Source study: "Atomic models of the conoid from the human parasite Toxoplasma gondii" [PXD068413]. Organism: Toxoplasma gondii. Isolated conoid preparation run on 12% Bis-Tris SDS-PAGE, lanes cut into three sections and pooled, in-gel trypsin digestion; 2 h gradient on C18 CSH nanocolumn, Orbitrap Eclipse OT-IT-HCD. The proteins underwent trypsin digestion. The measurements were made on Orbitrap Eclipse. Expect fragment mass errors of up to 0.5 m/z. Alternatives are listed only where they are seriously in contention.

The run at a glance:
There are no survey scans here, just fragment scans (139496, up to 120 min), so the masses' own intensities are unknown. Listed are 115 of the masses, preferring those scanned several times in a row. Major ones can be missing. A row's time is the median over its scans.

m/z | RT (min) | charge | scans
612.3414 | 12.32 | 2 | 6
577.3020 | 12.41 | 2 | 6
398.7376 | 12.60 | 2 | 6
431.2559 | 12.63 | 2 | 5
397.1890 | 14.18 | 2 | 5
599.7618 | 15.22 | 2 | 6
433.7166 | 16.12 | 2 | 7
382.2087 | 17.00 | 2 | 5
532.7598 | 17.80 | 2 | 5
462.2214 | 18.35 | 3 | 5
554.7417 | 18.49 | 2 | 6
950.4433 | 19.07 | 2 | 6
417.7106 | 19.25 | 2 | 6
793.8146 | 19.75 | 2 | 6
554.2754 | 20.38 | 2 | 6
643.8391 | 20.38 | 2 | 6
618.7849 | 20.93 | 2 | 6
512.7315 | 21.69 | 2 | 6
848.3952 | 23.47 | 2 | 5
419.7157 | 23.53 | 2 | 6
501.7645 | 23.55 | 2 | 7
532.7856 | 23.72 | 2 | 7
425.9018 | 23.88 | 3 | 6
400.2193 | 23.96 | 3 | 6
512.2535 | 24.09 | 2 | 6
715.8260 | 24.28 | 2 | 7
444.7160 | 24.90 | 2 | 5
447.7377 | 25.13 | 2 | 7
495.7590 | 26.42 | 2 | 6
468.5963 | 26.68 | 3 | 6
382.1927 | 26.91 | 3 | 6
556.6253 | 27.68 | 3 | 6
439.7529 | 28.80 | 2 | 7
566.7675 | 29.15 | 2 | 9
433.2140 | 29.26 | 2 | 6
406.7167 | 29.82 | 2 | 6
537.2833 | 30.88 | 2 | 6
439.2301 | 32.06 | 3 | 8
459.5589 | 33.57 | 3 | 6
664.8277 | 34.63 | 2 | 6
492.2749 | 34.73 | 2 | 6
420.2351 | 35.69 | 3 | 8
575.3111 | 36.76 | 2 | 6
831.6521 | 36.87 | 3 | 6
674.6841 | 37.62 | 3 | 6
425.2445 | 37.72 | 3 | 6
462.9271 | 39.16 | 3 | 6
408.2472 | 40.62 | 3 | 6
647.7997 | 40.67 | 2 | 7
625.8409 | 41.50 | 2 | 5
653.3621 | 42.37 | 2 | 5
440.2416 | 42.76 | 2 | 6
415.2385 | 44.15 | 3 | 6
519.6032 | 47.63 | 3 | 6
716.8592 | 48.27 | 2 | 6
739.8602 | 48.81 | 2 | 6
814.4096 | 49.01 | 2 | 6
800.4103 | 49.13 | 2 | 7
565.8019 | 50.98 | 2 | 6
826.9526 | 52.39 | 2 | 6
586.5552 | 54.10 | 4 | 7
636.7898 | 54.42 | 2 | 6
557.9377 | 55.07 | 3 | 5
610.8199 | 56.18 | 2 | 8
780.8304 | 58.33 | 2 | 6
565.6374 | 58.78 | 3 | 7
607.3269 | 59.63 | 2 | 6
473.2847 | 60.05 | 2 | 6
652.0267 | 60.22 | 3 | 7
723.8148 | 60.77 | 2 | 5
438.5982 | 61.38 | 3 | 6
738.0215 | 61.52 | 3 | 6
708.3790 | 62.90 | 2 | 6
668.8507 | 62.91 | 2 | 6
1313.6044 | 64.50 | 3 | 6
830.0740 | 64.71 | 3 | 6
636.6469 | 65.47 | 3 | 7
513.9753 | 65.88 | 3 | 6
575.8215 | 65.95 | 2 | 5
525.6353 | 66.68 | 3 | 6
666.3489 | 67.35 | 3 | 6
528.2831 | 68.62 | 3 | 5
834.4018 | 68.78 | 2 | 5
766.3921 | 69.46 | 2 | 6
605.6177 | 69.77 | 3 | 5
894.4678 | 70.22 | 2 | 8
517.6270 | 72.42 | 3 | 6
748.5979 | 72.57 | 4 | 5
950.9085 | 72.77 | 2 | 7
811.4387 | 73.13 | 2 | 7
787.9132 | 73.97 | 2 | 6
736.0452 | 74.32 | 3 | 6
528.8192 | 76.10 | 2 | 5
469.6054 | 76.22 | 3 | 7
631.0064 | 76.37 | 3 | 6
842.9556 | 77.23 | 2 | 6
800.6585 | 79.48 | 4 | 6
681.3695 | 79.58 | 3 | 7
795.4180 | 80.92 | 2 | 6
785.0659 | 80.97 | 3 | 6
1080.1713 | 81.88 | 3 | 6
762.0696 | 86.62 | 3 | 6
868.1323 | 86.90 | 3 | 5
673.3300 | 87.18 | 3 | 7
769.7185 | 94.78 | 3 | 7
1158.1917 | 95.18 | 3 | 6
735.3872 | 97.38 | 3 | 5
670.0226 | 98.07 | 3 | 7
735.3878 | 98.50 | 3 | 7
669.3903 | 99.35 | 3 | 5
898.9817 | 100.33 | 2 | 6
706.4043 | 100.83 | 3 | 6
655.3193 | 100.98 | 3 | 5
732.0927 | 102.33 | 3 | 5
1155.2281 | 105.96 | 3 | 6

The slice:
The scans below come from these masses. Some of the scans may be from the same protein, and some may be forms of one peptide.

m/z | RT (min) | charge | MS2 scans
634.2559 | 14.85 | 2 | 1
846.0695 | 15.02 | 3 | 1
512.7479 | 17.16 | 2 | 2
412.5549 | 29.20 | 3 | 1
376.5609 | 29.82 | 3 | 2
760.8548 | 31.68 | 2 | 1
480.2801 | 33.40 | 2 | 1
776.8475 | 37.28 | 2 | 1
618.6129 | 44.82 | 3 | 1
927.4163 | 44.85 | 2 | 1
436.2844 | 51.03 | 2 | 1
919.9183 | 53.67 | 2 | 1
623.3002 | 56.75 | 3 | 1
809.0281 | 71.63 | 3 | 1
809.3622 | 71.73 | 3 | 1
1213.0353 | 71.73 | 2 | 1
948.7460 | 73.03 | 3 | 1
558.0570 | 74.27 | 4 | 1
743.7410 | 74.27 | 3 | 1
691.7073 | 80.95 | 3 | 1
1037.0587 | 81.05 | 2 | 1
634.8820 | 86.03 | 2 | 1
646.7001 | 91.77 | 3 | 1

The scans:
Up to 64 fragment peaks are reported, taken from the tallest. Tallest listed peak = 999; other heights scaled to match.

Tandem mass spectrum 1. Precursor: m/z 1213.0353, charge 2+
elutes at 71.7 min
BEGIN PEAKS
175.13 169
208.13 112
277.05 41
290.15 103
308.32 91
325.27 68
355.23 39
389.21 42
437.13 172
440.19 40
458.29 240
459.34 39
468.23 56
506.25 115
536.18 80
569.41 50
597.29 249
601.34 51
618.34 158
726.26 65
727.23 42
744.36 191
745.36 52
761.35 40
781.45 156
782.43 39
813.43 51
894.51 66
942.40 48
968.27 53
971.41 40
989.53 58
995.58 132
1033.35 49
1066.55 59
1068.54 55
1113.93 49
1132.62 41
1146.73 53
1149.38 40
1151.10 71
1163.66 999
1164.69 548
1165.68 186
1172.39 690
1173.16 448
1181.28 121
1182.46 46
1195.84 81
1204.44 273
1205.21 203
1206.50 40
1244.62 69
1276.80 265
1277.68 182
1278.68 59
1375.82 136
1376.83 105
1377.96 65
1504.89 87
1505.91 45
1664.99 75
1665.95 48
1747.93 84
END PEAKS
Assignments:
1163.66	y10
1164.69	y10 isotope
1204.44	prec-H2O(2+)
1276.80	y11
597.29	b5-NH3
458.29	y4
744.36	b6-NH3
1277.68	y11 isotope
175.13	y1
618.34	y5
781.45	y6
1375.82	y12
995.58	y8
208.13	b2-H2O
1376.83	y12 isotope
290.15	y2
308.32	b3-NH3
1504.89	y13
1664.99	y14
1244.62	b10-H2O
325.27	b3
894.51	y7
1066.55	y9
468.23	b4-NH3
1146.73	y10-NH3
745.36	b6-NH3 isotope
601.34	y5-NH3
1033.35	b8-NH3
1665.95	y14 isotope
1505.91	y13 isotope
1132.62	b9-NH3
761.35	b6
782.43	y6 isotope
459.34	y4 isotope
Candidate peptides:
#1 QPVC(cam)EM(ox)C(cam)EVLPATLYC(cam)PADR (0.99)
Source protein: B-box zinc finger domain-containing protein (TGME49_242320, A0A125YZK2)

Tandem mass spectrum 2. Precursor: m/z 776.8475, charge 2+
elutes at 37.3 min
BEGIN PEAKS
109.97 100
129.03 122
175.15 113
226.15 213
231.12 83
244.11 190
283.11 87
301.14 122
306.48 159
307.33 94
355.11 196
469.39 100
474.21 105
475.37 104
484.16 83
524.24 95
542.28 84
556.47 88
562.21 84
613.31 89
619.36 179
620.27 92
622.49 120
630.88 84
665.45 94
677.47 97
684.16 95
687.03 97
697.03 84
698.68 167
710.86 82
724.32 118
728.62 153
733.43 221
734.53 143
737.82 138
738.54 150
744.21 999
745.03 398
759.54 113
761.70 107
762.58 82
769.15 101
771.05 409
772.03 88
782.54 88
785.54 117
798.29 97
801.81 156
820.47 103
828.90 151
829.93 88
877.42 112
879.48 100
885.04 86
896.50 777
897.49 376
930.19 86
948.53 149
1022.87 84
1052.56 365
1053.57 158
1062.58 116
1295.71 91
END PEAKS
Assignments:
733.43	b8
306.48	b3
948.53	y10
175.15	y1
877.42	y9 or b10
474.21	b5-H2O
820.47	y8
231.12	b2-H2O
Candidate peptides:
#1 TFGADIAGGSEGGEER (0.35)
Source protein: ATG C terminal domain-containing protein (TGME49_304630, S8F5D1), if the peptide is right

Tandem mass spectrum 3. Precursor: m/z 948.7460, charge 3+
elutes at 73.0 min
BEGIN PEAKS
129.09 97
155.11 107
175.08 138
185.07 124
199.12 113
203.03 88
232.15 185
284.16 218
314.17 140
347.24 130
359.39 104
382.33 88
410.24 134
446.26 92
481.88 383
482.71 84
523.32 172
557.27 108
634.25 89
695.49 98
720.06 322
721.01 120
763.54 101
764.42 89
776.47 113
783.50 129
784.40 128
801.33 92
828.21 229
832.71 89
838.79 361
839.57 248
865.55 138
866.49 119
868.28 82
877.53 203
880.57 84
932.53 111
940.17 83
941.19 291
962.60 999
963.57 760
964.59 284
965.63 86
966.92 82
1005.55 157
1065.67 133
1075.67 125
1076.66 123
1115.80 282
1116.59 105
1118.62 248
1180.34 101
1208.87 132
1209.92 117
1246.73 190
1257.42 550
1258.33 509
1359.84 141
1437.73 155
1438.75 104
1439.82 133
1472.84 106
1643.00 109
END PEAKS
Assignments:
962.60	y9
963.57	y9 isotope
1257.42	y23(2+)
481.88	y9(2+)
838.79	y23(3+)
1115.80	y20(2+)
828.21	b15(2+)
1437.73	y13
314.17	b3-H2O
175.08	y1
865.55	y8
1208.87	y22(2+)
783.50	y14(2+)
1075.67	y10
185.07	b2-H2O
1438.75	y13 isotope
1180.34	y21(2+)
695.49	b13-H2O(2+)
446.26	y4
203.03	b2
Candidate peptides:
#1 DSEPGETGDEDFKSC(cam)DIPGNFTALSR (0.99)
Source protein: B-box zinc finger domain-containing protein (TGME49_242320, A0A125YZK2)

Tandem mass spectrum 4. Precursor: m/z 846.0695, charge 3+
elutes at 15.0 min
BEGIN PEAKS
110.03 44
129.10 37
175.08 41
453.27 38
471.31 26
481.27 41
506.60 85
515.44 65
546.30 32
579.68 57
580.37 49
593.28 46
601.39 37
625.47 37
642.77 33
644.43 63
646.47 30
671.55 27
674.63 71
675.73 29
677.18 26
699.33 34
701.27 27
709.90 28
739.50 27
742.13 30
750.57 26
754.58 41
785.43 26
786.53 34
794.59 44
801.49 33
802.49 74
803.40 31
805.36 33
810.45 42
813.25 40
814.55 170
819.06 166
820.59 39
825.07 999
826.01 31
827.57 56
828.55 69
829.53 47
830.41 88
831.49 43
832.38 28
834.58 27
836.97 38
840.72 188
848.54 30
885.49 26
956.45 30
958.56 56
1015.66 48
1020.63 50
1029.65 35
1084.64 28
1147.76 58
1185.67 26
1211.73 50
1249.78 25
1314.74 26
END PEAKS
Assignments: none
Candidate peptides: not identified

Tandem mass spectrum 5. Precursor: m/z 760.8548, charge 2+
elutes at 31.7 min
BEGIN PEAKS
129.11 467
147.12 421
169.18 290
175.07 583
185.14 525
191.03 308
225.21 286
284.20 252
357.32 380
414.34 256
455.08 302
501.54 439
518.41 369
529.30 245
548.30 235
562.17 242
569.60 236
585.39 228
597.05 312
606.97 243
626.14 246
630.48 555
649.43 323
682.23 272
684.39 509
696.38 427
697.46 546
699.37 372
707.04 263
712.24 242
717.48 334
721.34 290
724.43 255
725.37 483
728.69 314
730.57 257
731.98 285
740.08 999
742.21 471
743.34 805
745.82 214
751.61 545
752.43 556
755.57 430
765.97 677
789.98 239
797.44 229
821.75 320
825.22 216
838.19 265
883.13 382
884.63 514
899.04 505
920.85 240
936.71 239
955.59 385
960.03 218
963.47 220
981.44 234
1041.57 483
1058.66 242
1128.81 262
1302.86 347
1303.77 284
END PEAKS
Assignments:
175.07	y1
751.61	prec-H2O(2+)
725.37	y7 or b8
1041.57	y11
883.13	y9 or b10
1302.86	y14
191.03	a2
1303.77	y14 isotope
Candidate peptides:
#1 FASSSSASASAFTGSR (0.90)
Source protein: ATG C terminal domain-containing protein (TGME49_304630, S8F5D1)

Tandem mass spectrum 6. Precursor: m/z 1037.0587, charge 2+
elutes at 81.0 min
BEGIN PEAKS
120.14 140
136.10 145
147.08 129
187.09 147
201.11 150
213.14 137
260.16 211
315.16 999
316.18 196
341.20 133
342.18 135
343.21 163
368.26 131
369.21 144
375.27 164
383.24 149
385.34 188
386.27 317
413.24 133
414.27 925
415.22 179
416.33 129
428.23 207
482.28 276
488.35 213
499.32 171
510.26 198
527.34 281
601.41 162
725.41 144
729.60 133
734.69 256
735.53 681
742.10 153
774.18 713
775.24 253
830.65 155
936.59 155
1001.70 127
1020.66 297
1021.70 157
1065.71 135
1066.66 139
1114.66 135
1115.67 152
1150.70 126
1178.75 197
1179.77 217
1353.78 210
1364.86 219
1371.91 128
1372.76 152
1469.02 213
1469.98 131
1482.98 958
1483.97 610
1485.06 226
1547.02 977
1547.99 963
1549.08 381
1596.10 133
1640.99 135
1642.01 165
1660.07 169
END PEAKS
Assignments:
315.16	b3
1547.02	y13
1547.99	y13 isotope
414.27	b4
774.18	y13(2+)
386.27	a4
527.34	b5
510.26	b5-NH3
1178.75	y9
385.34	y3
415.22	b4 isotope
499.32	a5
1660.07	y14
1642.01	y14-H2O
936.59	y7
830.65	y14(2+)
187.09	b2
725.41	b7
120.14	F immonium
1065.71	y8
368.26	y3-NH3
1001.70	y17(2+)
Candidate peptides:
#1 ADQVLPTAVLEFEM(ox)KPLR (0.99)
Source protein: B-box zinc finger domain-containing protein (TGME49_242320, A0A125YZK2)

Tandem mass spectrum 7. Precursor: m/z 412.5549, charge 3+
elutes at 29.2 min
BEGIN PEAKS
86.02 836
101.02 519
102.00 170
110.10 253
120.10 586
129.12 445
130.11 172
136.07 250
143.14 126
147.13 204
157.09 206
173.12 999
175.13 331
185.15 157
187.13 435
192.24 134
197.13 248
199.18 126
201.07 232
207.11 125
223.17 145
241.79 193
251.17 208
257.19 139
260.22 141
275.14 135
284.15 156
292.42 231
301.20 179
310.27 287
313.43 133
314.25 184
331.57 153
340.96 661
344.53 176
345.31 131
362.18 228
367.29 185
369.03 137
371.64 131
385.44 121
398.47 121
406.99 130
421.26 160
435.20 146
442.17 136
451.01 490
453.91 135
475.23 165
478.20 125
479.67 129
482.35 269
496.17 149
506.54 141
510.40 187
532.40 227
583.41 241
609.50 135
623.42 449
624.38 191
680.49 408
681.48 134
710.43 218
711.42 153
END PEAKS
Assignments:
173.12	y3(2+)
86.02	L/I immonium
340.96	y6(2+)
101.02	a2
129.12	b2
680.49	y6
175.13	y1
482.35	y4
110.10	H immonium
583.41	y5
257.19	b3
681.48	y6 isotope
345.31	y3
398.47	y7(2+)
Candidate peptides:
#1 GAQLADPTHLGR (0.99)
Source protein: DNA-directed RNA polymerase II RPB3 (POLR2C, A0A125YK37)

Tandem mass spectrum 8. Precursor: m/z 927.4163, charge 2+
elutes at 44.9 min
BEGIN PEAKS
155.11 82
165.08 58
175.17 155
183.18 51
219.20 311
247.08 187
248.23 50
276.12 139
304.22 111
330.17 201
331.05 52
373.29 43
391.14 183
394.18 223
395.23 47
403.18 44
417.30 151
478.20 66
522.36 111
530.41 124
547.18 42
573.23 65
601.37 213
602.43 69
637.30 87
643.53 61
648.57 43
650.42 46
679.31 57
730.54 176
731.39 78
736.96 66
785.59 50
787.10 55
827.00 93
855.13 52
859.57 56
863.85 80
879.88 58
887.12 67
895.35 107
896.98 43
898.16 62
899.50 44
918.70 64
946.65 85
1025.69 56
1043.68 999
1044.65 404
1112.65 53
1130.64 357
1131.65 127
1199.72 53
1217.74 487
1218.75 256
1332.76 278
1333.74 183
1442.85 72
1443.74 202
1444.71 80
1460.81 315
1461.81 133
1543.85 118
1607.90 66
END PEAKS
Assignments:
1043.68	y9
1217.74	y11
1044.65	y9 isotope
1130.64	y10
1460.81	y13
219.20	a2
1332.76	y12
1218.75	y11 isotope
394.18	b3
601.37	y5
1443.74	y13-NH3
247.08	b2
1333.74	y12 isotope
730.54	y6
175.17	y1
417.30	y3
1461.81	y13 isotope
1131.65	y10 isotope
530.41	y4
304.22	y2
522.36	b4
637.30	b5
946.65	y8
1444.71	y13-NH3 isotope
731.39	y6 isotope
1442.85	y13-H2O
602.43	y5 isotope
1607.90	y14
918.70	prec-H2O(2+)
859.57	y7
1025.69	y9-H2O
1199.72	y11-H2O
1112.65	y10-H2O
395.23	b3 isotope
Candidate peptides:
#1 M(ox)VM(ox)QDSSPSEEALLER (0.99)
Source protein: B-box zinc finger domain-containing protein (TGME49_242320, A0A125YZK2)

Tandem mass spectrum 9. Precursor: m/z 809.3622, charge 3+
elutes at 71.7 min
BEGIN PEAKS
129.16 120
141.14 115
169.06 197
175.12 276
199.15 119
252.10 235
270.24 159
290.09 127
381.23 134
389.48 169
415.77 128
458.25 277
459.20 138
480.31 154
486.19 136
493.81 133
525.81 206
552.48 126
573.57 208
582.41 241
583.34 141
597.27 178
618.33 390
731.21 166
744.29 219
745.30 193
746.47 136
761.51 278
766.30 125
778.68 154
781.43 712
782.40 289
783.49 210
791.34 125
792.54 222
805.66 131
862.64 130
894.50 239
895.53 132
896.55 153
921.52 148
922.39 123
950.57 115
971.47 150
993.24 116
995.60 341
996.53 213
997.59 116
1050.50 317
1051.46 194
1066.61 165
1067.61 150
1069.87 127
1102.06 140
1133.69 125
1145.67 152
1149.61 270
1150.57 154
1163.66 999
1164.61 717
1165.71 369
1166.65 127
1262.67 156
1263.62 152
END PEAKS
Assignments:
1163.66	y10
1164.61	y10 isotope
781.43	y6
618.33	y5
995.60	y8
1050.50	b8
782.40	y6 isotope
761.51	b6
458.25	y4
175.12	y1
582.41	y10(2+)
894.50	y7
996.53	y8 isotope
1051.46	b8 isotope
1066.61	y9
1262.67	b10
1263.62	b10 isotope
1145.67	y10-H2O
921.52	b7
895.53	y7 isotope
Candidate peptides:
#1 QPVC(cam)EM(ox)C(cam)EVLPATLYC(cam)PADR with an M+1 precursor (0.99)
Source protein: B-box zinc finger domain-containing protein (TGME49_242320, A0A125YZK2)

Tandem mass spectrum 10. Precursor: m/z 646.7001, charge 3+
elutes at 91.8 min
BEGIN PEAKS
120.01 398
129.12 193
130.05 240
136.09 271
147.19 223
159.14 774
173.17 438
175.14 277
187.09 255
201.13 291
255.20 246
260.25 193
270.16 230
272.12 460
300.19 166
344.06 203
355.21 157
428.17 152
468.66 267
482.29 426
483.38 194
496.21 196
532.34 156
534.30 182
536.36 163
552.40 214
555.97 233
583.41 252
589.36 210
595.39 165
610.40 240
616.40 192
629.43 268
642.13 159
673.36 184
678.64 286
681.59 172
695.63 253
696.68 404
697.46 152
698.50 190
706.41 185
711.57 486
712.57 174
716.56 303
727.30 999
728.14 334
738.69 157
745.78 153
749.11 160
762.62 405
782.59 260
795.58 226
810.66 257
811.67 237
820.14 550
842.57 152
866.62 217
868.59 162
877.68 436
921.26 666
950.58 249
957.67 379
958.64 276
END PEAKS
Assignments:
727.30	y13(2+)
159.14	W immonium
820.14	y15(2+)
711.57	y6
272.12	a2
482.29	y4
762.62	y14(2+)
120.01	F immonium
957.67	y8
678.64	y12(2+)
175.14	y1
958.64	y8 isotope
810.66	y7
583.41	b5
610.40	y5
555.97	b10-H2O(2+)
270.16	y2-H2O
712.57	y6 isotope
300.19	b2
868.59	b8
Candidate peptides:
#1 WLDAPGDLLFVTKPPLR (0.98)
Source protein: ATG C terminal domain-containing protein (TGME49_304630, S8F5D1)

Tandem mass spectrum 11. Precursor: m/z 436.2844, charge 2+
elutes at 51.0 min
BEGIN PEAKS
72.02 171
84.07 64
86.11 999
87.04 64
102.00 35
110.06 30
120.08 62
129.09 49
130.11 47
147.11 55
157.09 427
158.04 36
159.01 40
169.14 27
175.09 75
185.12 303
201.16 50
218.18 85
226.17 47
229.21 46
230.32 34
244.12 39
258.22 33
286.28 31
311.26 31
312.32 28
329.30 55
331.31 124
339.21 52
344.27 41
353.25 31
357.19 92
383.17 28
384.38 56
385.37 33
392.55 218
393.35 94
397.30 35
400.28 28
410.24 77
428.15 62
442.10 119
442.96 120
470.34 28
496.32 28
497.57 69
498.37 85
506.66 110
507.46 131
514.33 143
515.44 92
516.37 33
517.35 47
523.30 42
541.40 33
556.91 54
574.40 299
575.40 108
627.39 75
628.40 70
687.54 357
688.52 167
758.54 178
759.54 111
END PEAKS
Assignments:
157.09	a2
687.54	y7
185.12	b2
574.40	y6
758.54	y8
72.02	V immonium
688.52	y7 isotope
331.31	y3
759.54	y8 isotope
575.40	y6 isotope
218.18	y2
147.11	y1
201.16	y2-NH3
517.35	y5
523.30	b6-H2O
344.27	y7(2+)
541.40	b6
Candidate peptides:
#1 LALGSVLAK (0.99)
Source protein: B-box zinc finger domain-containing protein (TGME49_242320, A0A125YZK2)

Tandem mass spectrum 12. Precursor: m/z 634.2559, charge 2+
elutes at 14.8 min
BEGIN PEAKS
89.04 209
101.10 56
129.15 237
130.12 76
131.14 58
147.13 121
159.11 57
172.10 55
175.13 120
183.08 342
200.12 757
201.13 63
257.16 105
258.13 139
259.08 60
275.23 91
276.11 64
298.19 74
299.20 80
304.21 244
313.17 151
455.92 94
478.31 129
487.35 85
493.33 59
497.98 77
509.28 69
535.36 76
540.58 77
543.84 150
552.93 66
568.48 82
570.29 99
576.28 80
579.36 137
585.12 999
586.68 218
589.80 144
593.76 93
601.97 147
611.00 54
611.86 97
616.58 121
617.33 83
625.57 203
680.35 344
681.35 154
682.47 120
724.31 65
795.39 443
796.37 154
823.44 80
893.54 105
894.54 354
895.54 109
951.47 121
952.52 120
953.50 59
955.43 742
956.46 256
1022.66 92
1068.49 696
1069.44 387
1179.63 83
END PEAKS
Assignments:
200.12	b2
955.43	y7
1068.49	y8
795.39	y6
1069.44	y8 isotope
680.35	y5
183.08	b2-NH3
956.46	y7 isotope
304.21	y2
625.57	prec-H2O(2+)
796.37	y6 isotope
681.35	y5 isotope
313.17	b3
589.80	y9-H2O(2+)
579.36	y4
478.31	y7(2+)
175.13	y1
570.29	b5-H2O
172.10	a2
Candidate peptides:
#1 AQLC(cam)DTC(cam)DER (0.99)
Source protein: B-box zinc finger domain-containing protein (TGME49_242320, A0A125YZK2)

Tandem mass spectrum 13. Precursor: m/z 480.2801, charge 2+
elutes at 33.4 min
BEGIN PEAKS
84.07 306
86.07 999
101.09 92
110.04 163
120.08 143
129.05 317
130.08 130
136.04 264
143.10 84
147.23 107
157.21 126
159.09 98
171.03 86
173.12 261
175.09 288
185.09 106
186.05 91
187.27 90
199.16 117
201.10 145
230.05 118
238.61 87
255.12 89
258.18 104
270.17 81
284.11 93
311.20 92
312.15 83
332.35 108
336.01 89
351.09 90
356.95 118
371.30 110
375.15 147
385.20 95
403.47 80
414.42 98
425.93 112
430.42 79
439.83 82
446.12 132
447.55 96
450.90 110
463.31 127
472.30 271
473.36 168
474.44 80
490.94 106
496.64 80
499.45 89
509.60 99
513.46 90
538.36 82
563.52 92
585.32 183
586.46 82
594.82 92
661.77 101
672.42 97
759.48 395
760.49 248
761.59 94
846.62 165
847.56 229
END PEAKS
Assignments:
759.48	y7
175.09	y1
472.30	y4
173.12	a2
760.49	y7 isotope
585.32	y5
375.15	b4
201.10	b2
672.42	y6
385.20	y3
586.46	y5 isotope
270.17	b3-H2O or y2-H2O
Candidate peptides:
#1 LSSSISPLR (0.99)
Source protein: ATG C terminal domain-containing protein (TGME49_304630, S8F5D1)

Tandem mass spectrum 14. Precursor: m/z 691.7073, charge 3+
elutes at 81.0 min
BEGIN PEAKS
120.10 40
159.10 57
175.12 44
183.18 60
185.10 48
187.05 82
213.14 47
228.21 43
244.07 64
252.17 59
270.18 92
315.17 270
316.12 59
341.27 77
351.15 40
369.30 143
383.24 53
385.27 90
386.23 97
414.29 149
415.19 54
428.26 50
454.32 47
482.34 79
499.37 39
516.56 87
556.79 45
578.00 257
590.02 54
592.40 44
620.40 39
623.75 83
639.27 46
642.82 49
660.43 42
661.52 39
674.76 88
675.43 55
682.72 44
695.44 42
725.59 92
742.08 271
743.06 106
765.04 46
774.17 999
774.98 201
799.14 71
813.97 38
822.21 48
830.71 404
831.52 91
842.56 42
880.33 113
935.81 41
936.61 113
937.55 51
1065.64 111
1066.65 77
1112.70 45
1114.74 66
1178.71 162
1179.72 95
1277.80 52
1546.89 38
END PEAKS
The same neutral mass as scan 6, in a different charge state and at about the same time. Shared peaks include scan 6's b4, y3, y7, y8, y9, y13, y13(2+) and y14(2+).
Assignments:
774.17	y13(2+)
830.71	y14(2+)
315.17	b3
1178.71	y9
414.29	b4
880.33	y15(2+)
936.61	y7
1065.64	y8
386.23	a4 or y6-H2O(2+)
1179.72	y9 isotope
270.18	y2-H2O
725.59	y12(2+) or b7
385.27	y3
674.76	y11(2+)
516.56	y13(3+)
187.05	b2
1066.65	y8 isotope
159.10	a2
590.02	y9(2+)
415.19	b4 isotope
1277.80	y10
937.55	y7 isotope
765.04	y13-H2O(2+)
175.12	y1
660.43	y5
120.10	F immonium
499.37	a5
1546.89	y13
Candidate peptides:
#1 ADQVLPTAVLEFEM(ox)KPLR (0.99)
Source protein: B-box zinc finger domain-containing protein (TGME49_242320, A0A125YZK2)

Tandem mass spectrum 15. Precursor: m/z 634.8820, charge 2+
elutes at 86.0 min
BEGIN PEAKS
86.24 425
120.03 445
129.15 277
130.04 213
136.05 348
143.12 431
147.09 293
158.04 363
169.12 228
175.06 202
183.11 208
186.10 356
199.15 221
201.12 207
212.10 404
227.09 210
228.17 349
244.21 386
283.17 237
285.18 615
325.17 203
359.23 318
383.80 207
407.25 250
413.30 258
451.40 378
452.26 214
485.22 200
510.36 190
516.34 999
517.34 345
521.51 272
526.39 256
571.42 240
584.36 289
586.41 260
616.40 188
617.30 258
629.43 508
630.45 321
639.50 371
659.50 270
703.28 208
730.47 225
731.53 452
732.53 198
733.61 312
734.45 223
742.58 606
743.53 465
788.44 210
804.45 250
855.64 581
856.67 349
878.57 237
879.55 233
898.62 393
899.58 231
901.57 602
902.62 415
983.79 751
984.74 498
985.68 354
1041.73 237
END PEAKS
Assignments:
516.34	y4
983.79	y8
285.18	b3
742.58	y6
855.64	y7
629.43	y5
984.74	y8 isotope
120.03	F immonium
86.24	L/I immonium
639.50	b6
158.04	a2
186.10	b2
856.67	y7 isotope
517.34	y4 isotope
413.30	b4
526.39	b5
169.12	b2-NH3
175.06	y1
Candidate peptides:
#1 NAVQLLIPFPR with an M+1 precursor (0.99)
Source protein: ATG C terminal domain-containing protein (TGME49_304630, S8F5D1)

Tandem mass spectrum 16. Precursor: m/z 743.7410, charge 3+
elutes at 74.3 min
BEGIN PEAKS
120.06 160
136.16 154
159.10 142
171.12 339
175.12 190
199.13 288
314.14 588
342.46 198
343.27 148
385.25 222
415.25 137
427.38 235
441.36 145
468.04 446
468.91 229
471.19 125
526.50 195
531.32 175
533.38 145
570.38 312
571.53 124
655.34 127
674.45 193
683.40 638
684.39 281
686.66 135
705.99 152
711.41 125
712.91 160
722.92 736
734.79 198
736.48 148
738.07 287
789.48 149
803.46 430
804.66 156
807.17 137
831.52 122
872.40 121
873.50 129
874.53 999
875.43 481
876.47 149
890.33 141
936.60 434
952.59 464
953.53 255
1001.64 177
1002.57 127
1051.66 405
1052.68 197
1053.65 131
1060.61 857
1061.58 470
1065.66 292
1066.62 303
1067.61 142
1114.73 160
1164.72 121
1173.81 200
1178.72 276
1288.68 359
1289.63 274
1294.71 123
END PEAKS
Against scan 6, the neutral mass is about 156.10 Da heavier. The peaks in common include that scan's y3, y7, y8, y9 and y17(2+). Moved by the same mass: scan 6's b3 to 471.19 (b4 here), b4 to 570.38 (b5 here), b5 to 683.40 (b6 here).
Assignments:
683.40	b6
952.59	b9
468.04	b9-H2O(2+)
936.60	y7
1051.66	b10
570.38	b5
1065.66	y8
738.07	prec-H2O(3+)
684.39	b6 isotope
1178.72	y9
953.53	b9 isotope
385.25	y3
342.46	b6(2+)
1052.68	b10 isotope
526.50	b10(2+)
175.12	y1
1001.64	y17(2+)
120.06	F immonium
789.48	y6
533.38	y8(2+)
441.36	b8(2+)
471.19	b4
571.53	b5 isotope
1164.72	b11
Candidate peptides:
#1 RADQVLPTAVLEFEM(ox)KPLR (0.99)
Source protein: B-box zinc finger domain-containing protein (TGME49_242320, A0A125YZK2)

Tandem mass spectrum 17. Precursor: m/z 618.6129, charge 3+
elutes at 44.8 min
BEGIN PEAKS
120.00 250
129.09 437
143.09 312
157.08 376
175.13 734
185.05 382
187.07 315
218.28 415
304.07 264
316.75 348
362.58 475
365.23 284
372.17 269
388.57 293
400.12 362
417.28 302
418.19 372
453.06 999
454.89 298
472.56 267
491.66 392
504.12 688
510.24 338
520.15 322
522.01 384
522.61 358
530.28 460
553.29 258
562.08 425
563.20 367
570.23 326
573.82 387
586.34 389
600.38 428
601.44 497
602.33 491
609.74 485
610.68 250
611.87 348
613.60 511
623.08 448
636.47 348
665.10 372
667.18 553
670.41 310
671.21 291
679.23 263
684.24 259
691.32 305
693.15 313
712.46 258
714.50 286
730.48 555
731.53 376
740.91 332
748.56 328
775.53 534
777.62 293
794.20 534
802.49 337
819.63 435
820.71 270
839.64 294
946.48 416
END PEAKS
The same neutral mass as scan 8, at another charge and at about the same time. Recurring here: scan 8's y1, y2, y3, y4, y5, y6 and y8.
Assignments:
175.13	y1
730.48	y6
667.18	y12(2+)
601.44	y5
609.74	y11(2+)
530.28	y4
946.48	y8
157.08	y1-H2O
522.61	y9(2+)
417.28	y3
454.89	b8(2+)
304.07	y2
712.46	y6-H2O
120.00	a1
Candidate peptides:
#1 M(ox)VM(ox)QDSSPSEEALLER (0.99)
Source protein: B-box zinc finger domain-containing protein (TGME49_242320, A0A125YZK2)

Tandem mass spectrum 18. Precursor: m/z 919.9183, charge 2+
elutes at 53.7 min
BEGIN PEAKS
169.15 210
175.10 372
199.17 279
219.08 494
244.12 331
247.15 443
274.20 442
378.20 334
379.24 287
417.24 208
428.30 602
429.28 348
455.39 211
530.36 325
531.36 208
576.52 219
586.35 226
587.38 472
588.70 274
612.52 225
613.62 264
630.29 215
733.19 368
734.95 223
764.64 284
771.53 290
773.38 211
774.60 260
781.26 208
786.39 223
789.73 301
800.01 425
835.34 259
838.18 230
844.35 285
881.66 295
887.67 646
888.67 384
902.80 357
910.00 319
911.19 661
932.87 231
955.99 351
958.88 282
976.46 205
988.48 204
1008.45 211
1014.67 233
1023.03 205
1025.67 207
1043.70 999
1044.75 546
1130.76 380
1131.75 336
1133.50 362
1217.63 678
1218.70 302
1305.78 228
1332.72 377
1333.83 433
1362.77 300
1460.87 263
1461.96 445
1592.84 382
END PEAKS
Assignments:
1043.70	y9
1217.63	y11
1044.75	y9 isotope
219.08	a2
247.15	b2
1130.76	y10
1332.72	y12
175.10	y1
1131.75	y10 isotope
378.20	b3
530.36	y4
1218.70	y11 isotope
1460.87	y13
417.24	y3
1025.67	y9-H2O
Candidate peptides:
#1 M(ox)VMQDSSPSEEALLER with an M+1 precursor (0.90)
#2 MVM(ox)QDSSPSEEALLER with an M+1 precursor (0.10)
The doubt is over which residue is modified.
Source protein: B-box zinc finger domain-containing protein (TGME49_242320, A0A125YZK2)

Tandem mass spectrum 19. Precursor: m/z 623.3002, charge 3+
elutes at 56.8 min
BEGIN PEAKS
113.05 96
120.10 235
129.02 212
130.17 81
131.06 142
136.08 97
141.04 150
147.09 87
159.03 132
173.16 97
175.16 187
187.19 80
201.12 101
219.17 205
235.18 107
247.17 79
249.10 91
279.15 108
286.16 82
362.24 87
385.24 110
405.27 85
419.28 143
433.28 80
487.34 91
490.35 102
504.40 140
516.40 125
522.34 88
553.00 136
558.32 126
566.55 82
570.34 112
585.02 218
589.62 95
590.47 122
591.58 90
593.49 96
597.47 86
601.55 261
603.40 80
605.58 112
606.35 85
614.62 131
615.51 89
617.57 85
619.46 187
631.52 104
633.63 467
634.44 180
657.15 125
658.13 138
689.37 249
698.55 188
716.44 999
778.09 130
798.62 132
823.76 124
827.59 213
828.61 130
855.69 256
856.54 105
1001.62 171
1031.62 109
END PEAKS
Assignments:
633.63	y11(2+)
855.69	y15(2+)
585.02	y10(2+)
827.59	y7
619.46	b12(2+)
175.16	y1
141.04	b2-H2O
419.28	b8(2+)
131.06	a2
159.03	b2
828.61	y7 isotope
516.40	y4 or y9(2+)
385.24	y3-H2O
1031.62	y9
631.52	y5
617.57	prec-H2O(3+)
603.40	b6
Candidate peptides:
#1 GTDSIEPHGM(ox)PVDLLDR (0.99)
Source protein: RuvB-like helicase (TGME49_219590, A0A125YW15)

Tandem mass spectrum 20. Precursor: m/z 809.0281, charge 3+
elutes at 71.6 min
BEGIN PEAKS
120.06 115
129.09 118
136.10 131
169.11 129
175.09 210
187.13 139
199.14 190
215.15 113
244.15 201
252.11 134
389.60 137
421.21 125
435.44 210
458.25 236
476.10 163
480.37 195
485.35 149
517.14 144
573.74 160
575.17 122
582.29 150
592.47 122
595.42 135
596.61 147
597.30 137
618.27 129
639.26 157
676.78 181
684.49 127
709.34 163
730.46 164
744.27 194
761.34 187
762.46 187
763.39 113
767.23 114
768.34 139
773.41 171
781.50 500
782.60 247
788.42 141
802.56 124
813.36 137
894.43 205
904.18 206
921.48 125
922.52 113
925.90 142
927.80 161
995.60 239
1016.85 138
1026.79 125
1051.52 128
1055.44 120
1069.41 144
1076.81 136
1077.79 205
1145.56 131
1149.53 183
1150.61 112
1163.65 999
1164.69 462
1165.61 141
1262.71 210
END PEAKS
The same neutral mass as scan 1, at another charge and at about the same time. Shared peaks include scan 1's b6, y1, y4, y5, y6, y7, y8 and y10.
Assignments:
1163.65	y10
781.50	y6
1164.69	y10 isotope
782.60	y6 isotope
995.60	y8
458.25	y4
175.09	y1
1262.71	b10
894.43	y7
761.34	b6
1149.53	b9
639.26	y11(2+)
582.29	y10(2+)
485.35	b4
597.30	b5-NH3
136.10	Y immonium
618.27	y5
921.48	b7
1150.61	b9 isotope
Candidate peptides:
#1 QPVC(cam)EM(ox)C(cam)EVLPATLYC(cam)PADR (0.99)
Source protein: B-box zinc finger domain-containing protein (TGME49_242320, A0A125YZK2)

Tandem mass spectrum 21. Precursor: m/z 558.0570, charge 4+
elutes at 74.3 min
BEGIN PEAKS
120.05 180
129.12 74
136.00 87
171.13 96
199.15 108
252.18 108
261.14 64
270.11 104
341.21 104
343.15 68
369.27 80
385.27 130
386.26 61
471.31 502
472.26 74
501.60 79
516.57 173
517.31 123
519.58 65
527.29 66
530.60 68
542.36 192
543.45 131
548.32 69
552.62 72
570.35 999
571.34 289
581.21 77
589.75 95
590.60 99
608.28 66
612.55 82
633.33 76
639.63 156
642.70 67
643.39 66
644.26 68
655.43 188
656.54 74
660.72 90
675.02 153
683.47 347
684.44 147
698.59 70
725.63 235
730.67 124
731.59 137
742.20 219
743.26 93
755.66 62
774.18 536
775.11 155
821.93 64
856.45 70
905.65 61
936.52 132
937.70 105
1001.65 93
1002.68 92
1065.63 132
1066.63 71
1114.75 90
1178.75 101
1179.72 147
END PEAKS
The same neutral mass as scan 16, in a different charge state and at about the same time. The peaks in common include that scan's b4, b5, b6, y3, y7, y8, y9 and y17(2+).
Assignments:
570.35	b5
774.18	y13(2+)
471.31	b4
683.47	b6
571.34	b5 isotope
725.63	y12(2+)
542.36	a5
655.43	a6
120.05	F immonium
516.57	y13(3+)
639.63	y10(2+)
675.02	y11(2+)
684.44	b6 isotope
1065.63	y8
936.52	y7
385.27	y3
517.31	b10-H2O(2+)
1178.75	y9
589.75	y9(2+)
1001.65	y17(2+)
472.26	b4 isotope
129.12	a1
1066.63	y8 isotope
343.15	b3
643.39	y5-NH3
Candidate peptides:
#1 RADQVLPTAVLEFEM(ox)KPLR (0.99)
Source protein: B-box zinc finger domain-containing protein (TGME49_242320, A0A125YZK2)

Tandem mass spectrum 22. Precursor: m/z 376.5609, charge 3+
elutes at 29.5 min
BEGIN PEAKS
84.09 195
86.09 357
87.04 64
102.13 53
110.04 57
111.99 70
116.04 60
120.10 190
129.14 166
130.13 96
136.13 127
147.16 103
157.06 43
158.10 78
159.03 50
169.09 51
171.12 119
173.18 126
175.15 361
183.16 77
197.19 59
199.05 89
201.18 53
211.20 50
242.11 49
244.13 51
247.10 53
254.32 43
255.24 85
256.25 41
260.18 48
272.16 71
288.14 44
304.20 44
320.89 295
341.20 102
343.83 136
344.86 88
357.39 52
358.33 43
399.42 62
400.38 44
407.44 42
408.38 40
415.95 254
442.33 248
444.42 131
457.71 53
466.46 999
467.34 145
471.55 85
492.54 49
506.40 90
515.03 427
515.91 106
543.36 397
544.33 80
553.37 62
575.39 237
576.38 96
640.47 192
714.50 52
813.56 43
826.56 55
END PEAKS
Assignments:
86.09	L/I immonium
320.89	b7(2+)
442.33	b5
640.47	b7
129.14	y1-H2O
343.83	y6(2+)
173.18	a2
147.16	y1
183.16	b2-H2O
272.16	b3
102.13	a1
201.18	b2
244.13	a3
260.18	y2
Candidate peptides:
#1 EAAGLVVDLIK (0.98)
Source protein: RuvB-like helicase (TGME49_219590, A0A125YW15)

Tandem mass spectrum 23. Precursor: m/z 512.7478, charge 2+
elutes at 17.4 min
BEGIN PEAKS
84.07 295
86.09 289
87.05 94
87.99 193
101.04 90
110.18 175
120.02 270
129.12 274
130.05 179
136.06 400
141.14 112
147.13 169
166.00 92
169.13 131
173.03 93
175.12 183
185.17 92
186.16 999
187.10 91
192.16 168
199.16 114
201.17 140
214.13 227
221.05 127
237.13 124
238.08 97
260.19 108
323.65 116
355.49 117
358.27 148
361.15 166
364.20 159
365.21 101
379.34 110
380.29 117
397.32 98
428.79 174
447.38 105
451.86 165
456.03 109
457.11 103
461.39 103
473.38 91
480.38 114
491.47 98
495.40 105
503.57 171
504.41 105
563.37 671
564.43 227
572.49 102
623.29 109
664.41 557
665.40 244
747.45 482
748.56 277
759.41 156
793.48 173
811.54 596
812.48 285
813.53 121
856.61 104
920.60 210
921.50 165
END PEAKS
Assignments: none
Candidate peptides: unassigned

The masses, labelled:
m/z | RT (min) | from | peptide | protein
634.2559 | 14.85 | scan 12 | AQLC(cam)DTC(cam)DER | B-box zinc finger domain-containing protein (A0A125YZK2)
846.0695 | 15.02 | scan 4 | not assigned | -
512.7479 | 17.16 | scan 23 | not assigned | -
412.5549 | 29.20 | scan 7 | GAQLADPTHLGR | POLR2C
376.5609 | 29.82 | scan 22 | EAAGLVVDLIK | RuvB-like helicase (A0A125YW15)
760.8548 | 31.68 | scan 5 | FASSSSASASAFTGSR | ATG C terminal domain-containing protein (S8F5D1)
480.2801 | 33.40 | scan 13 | LSSSISPLR | ATG C terminal domain-containing protein (S8F5D1)
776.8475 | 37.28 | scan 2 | TFGADIAGGSEGGEER (only a guess) | ATG C terminal domain-containing protein (S8F5D1), if the peptide is right
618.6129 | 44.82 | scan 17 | M(ox)VM(ox)QDSSPSEEALLER | B-box zinc finger domain-containing protein (A0A125YZK2)
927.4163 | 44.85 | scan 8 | M(ox)VM(ox)QDSSPSEEALLER | B-box zinc finger domain-containing protein (A0A125YZK2)
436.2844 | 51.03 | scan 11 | LALGSVLAK | B-box zinc finger domain-containing protein (A0A125YZK2)
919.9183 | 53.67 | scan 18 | M(ox)VMQDSSPSEEALLER with an M+1 precursor (site uncertain) | B-box zinc finger domain-containing protein (A0A125YZK2)
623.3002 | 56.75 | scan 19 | GTDSIEPHGM(ox)PVDLLDR | RuvB-like helicase (A0A125YW15)
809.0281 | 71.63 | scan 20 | QPVC(cam)EM(ox)C(cam)EVLPATLYC(cam)PADR | B-box zinc finger domain-containing protein (A0A125YZK2)
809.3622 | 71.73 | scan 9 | QPVC(cam)EM(ox)C(cam)EVLPATLYC(cam)PADR with an M+1 precursor | B-box zinc finger domain-containing protein (A0A125YZK2)
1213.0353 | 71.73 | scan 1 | QPVC(cam)EM(ox)C(cam)EVLPATLYC(cam)PADR | B-box zinc finger domain-containing protein (A0A125YZK2)
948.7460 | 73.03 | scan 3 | DSEPGETGDEDFKSC(cam)DIPGNFTALSR | B-box zinc finger domain-containing protein (A0A125YZK2)
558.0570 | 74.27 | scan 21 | RADQVLPTAVLEFEM(ox)KPLR | B-box zinc finger domain-containing protein (A0A125YZK2)
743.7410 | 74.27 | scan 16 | RADQVLPTAVLEFEM(ox)KPLR | B-box zinc finger domain-containing protein (A0A125YZK2)
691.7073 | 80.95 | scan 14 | ADQVLPTAVLEFEM(ox)KPLR | B-box zinc finger domain-containing protein (A0A125YZK2)
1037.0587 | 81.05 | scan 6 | ADQVLPTAVLEFEM(ox)KPLR | B-box zinc finger domain-containing protein (A0A125YZK2)
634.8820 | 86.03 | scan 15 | NAVQLLIPFPR with an M+1 precursor | ATG C terminal domain-containing protein (S8F5D1)
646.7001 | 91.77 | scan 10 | WLDAPGDLLFVTKPPLR | ATG C terminal domain-containing protein (S8F5D1)

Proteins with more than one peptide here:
- Scans 1, 3, 6, 8, 9, 11, 12, 14, 16, 17, 18, 20 and 21: 7 peptides of B-box zinc finger domain-containing protein (TGME49_242320, A0A125YZK2). These scans cover residues 151-185, 212-230, 235-264 and 338-353 of its 1073 residues.
- Scans 5, 10, 13 and 15: 4 peptides of ATG C terminal domain-containing protein (TGME49_304630, S8F5D1). These scans cover residues 778-794, 1250-1258, 2050-2060 and 7546-7561 of its 8080 residues. Scan 2 may belong here too.
- Scans 19 and 22: 2 peptides of RuvB-like helicase (TGME49_219590, A0A125YW15). These scans cover residues 84-94 and 377-393 of its 492 residues.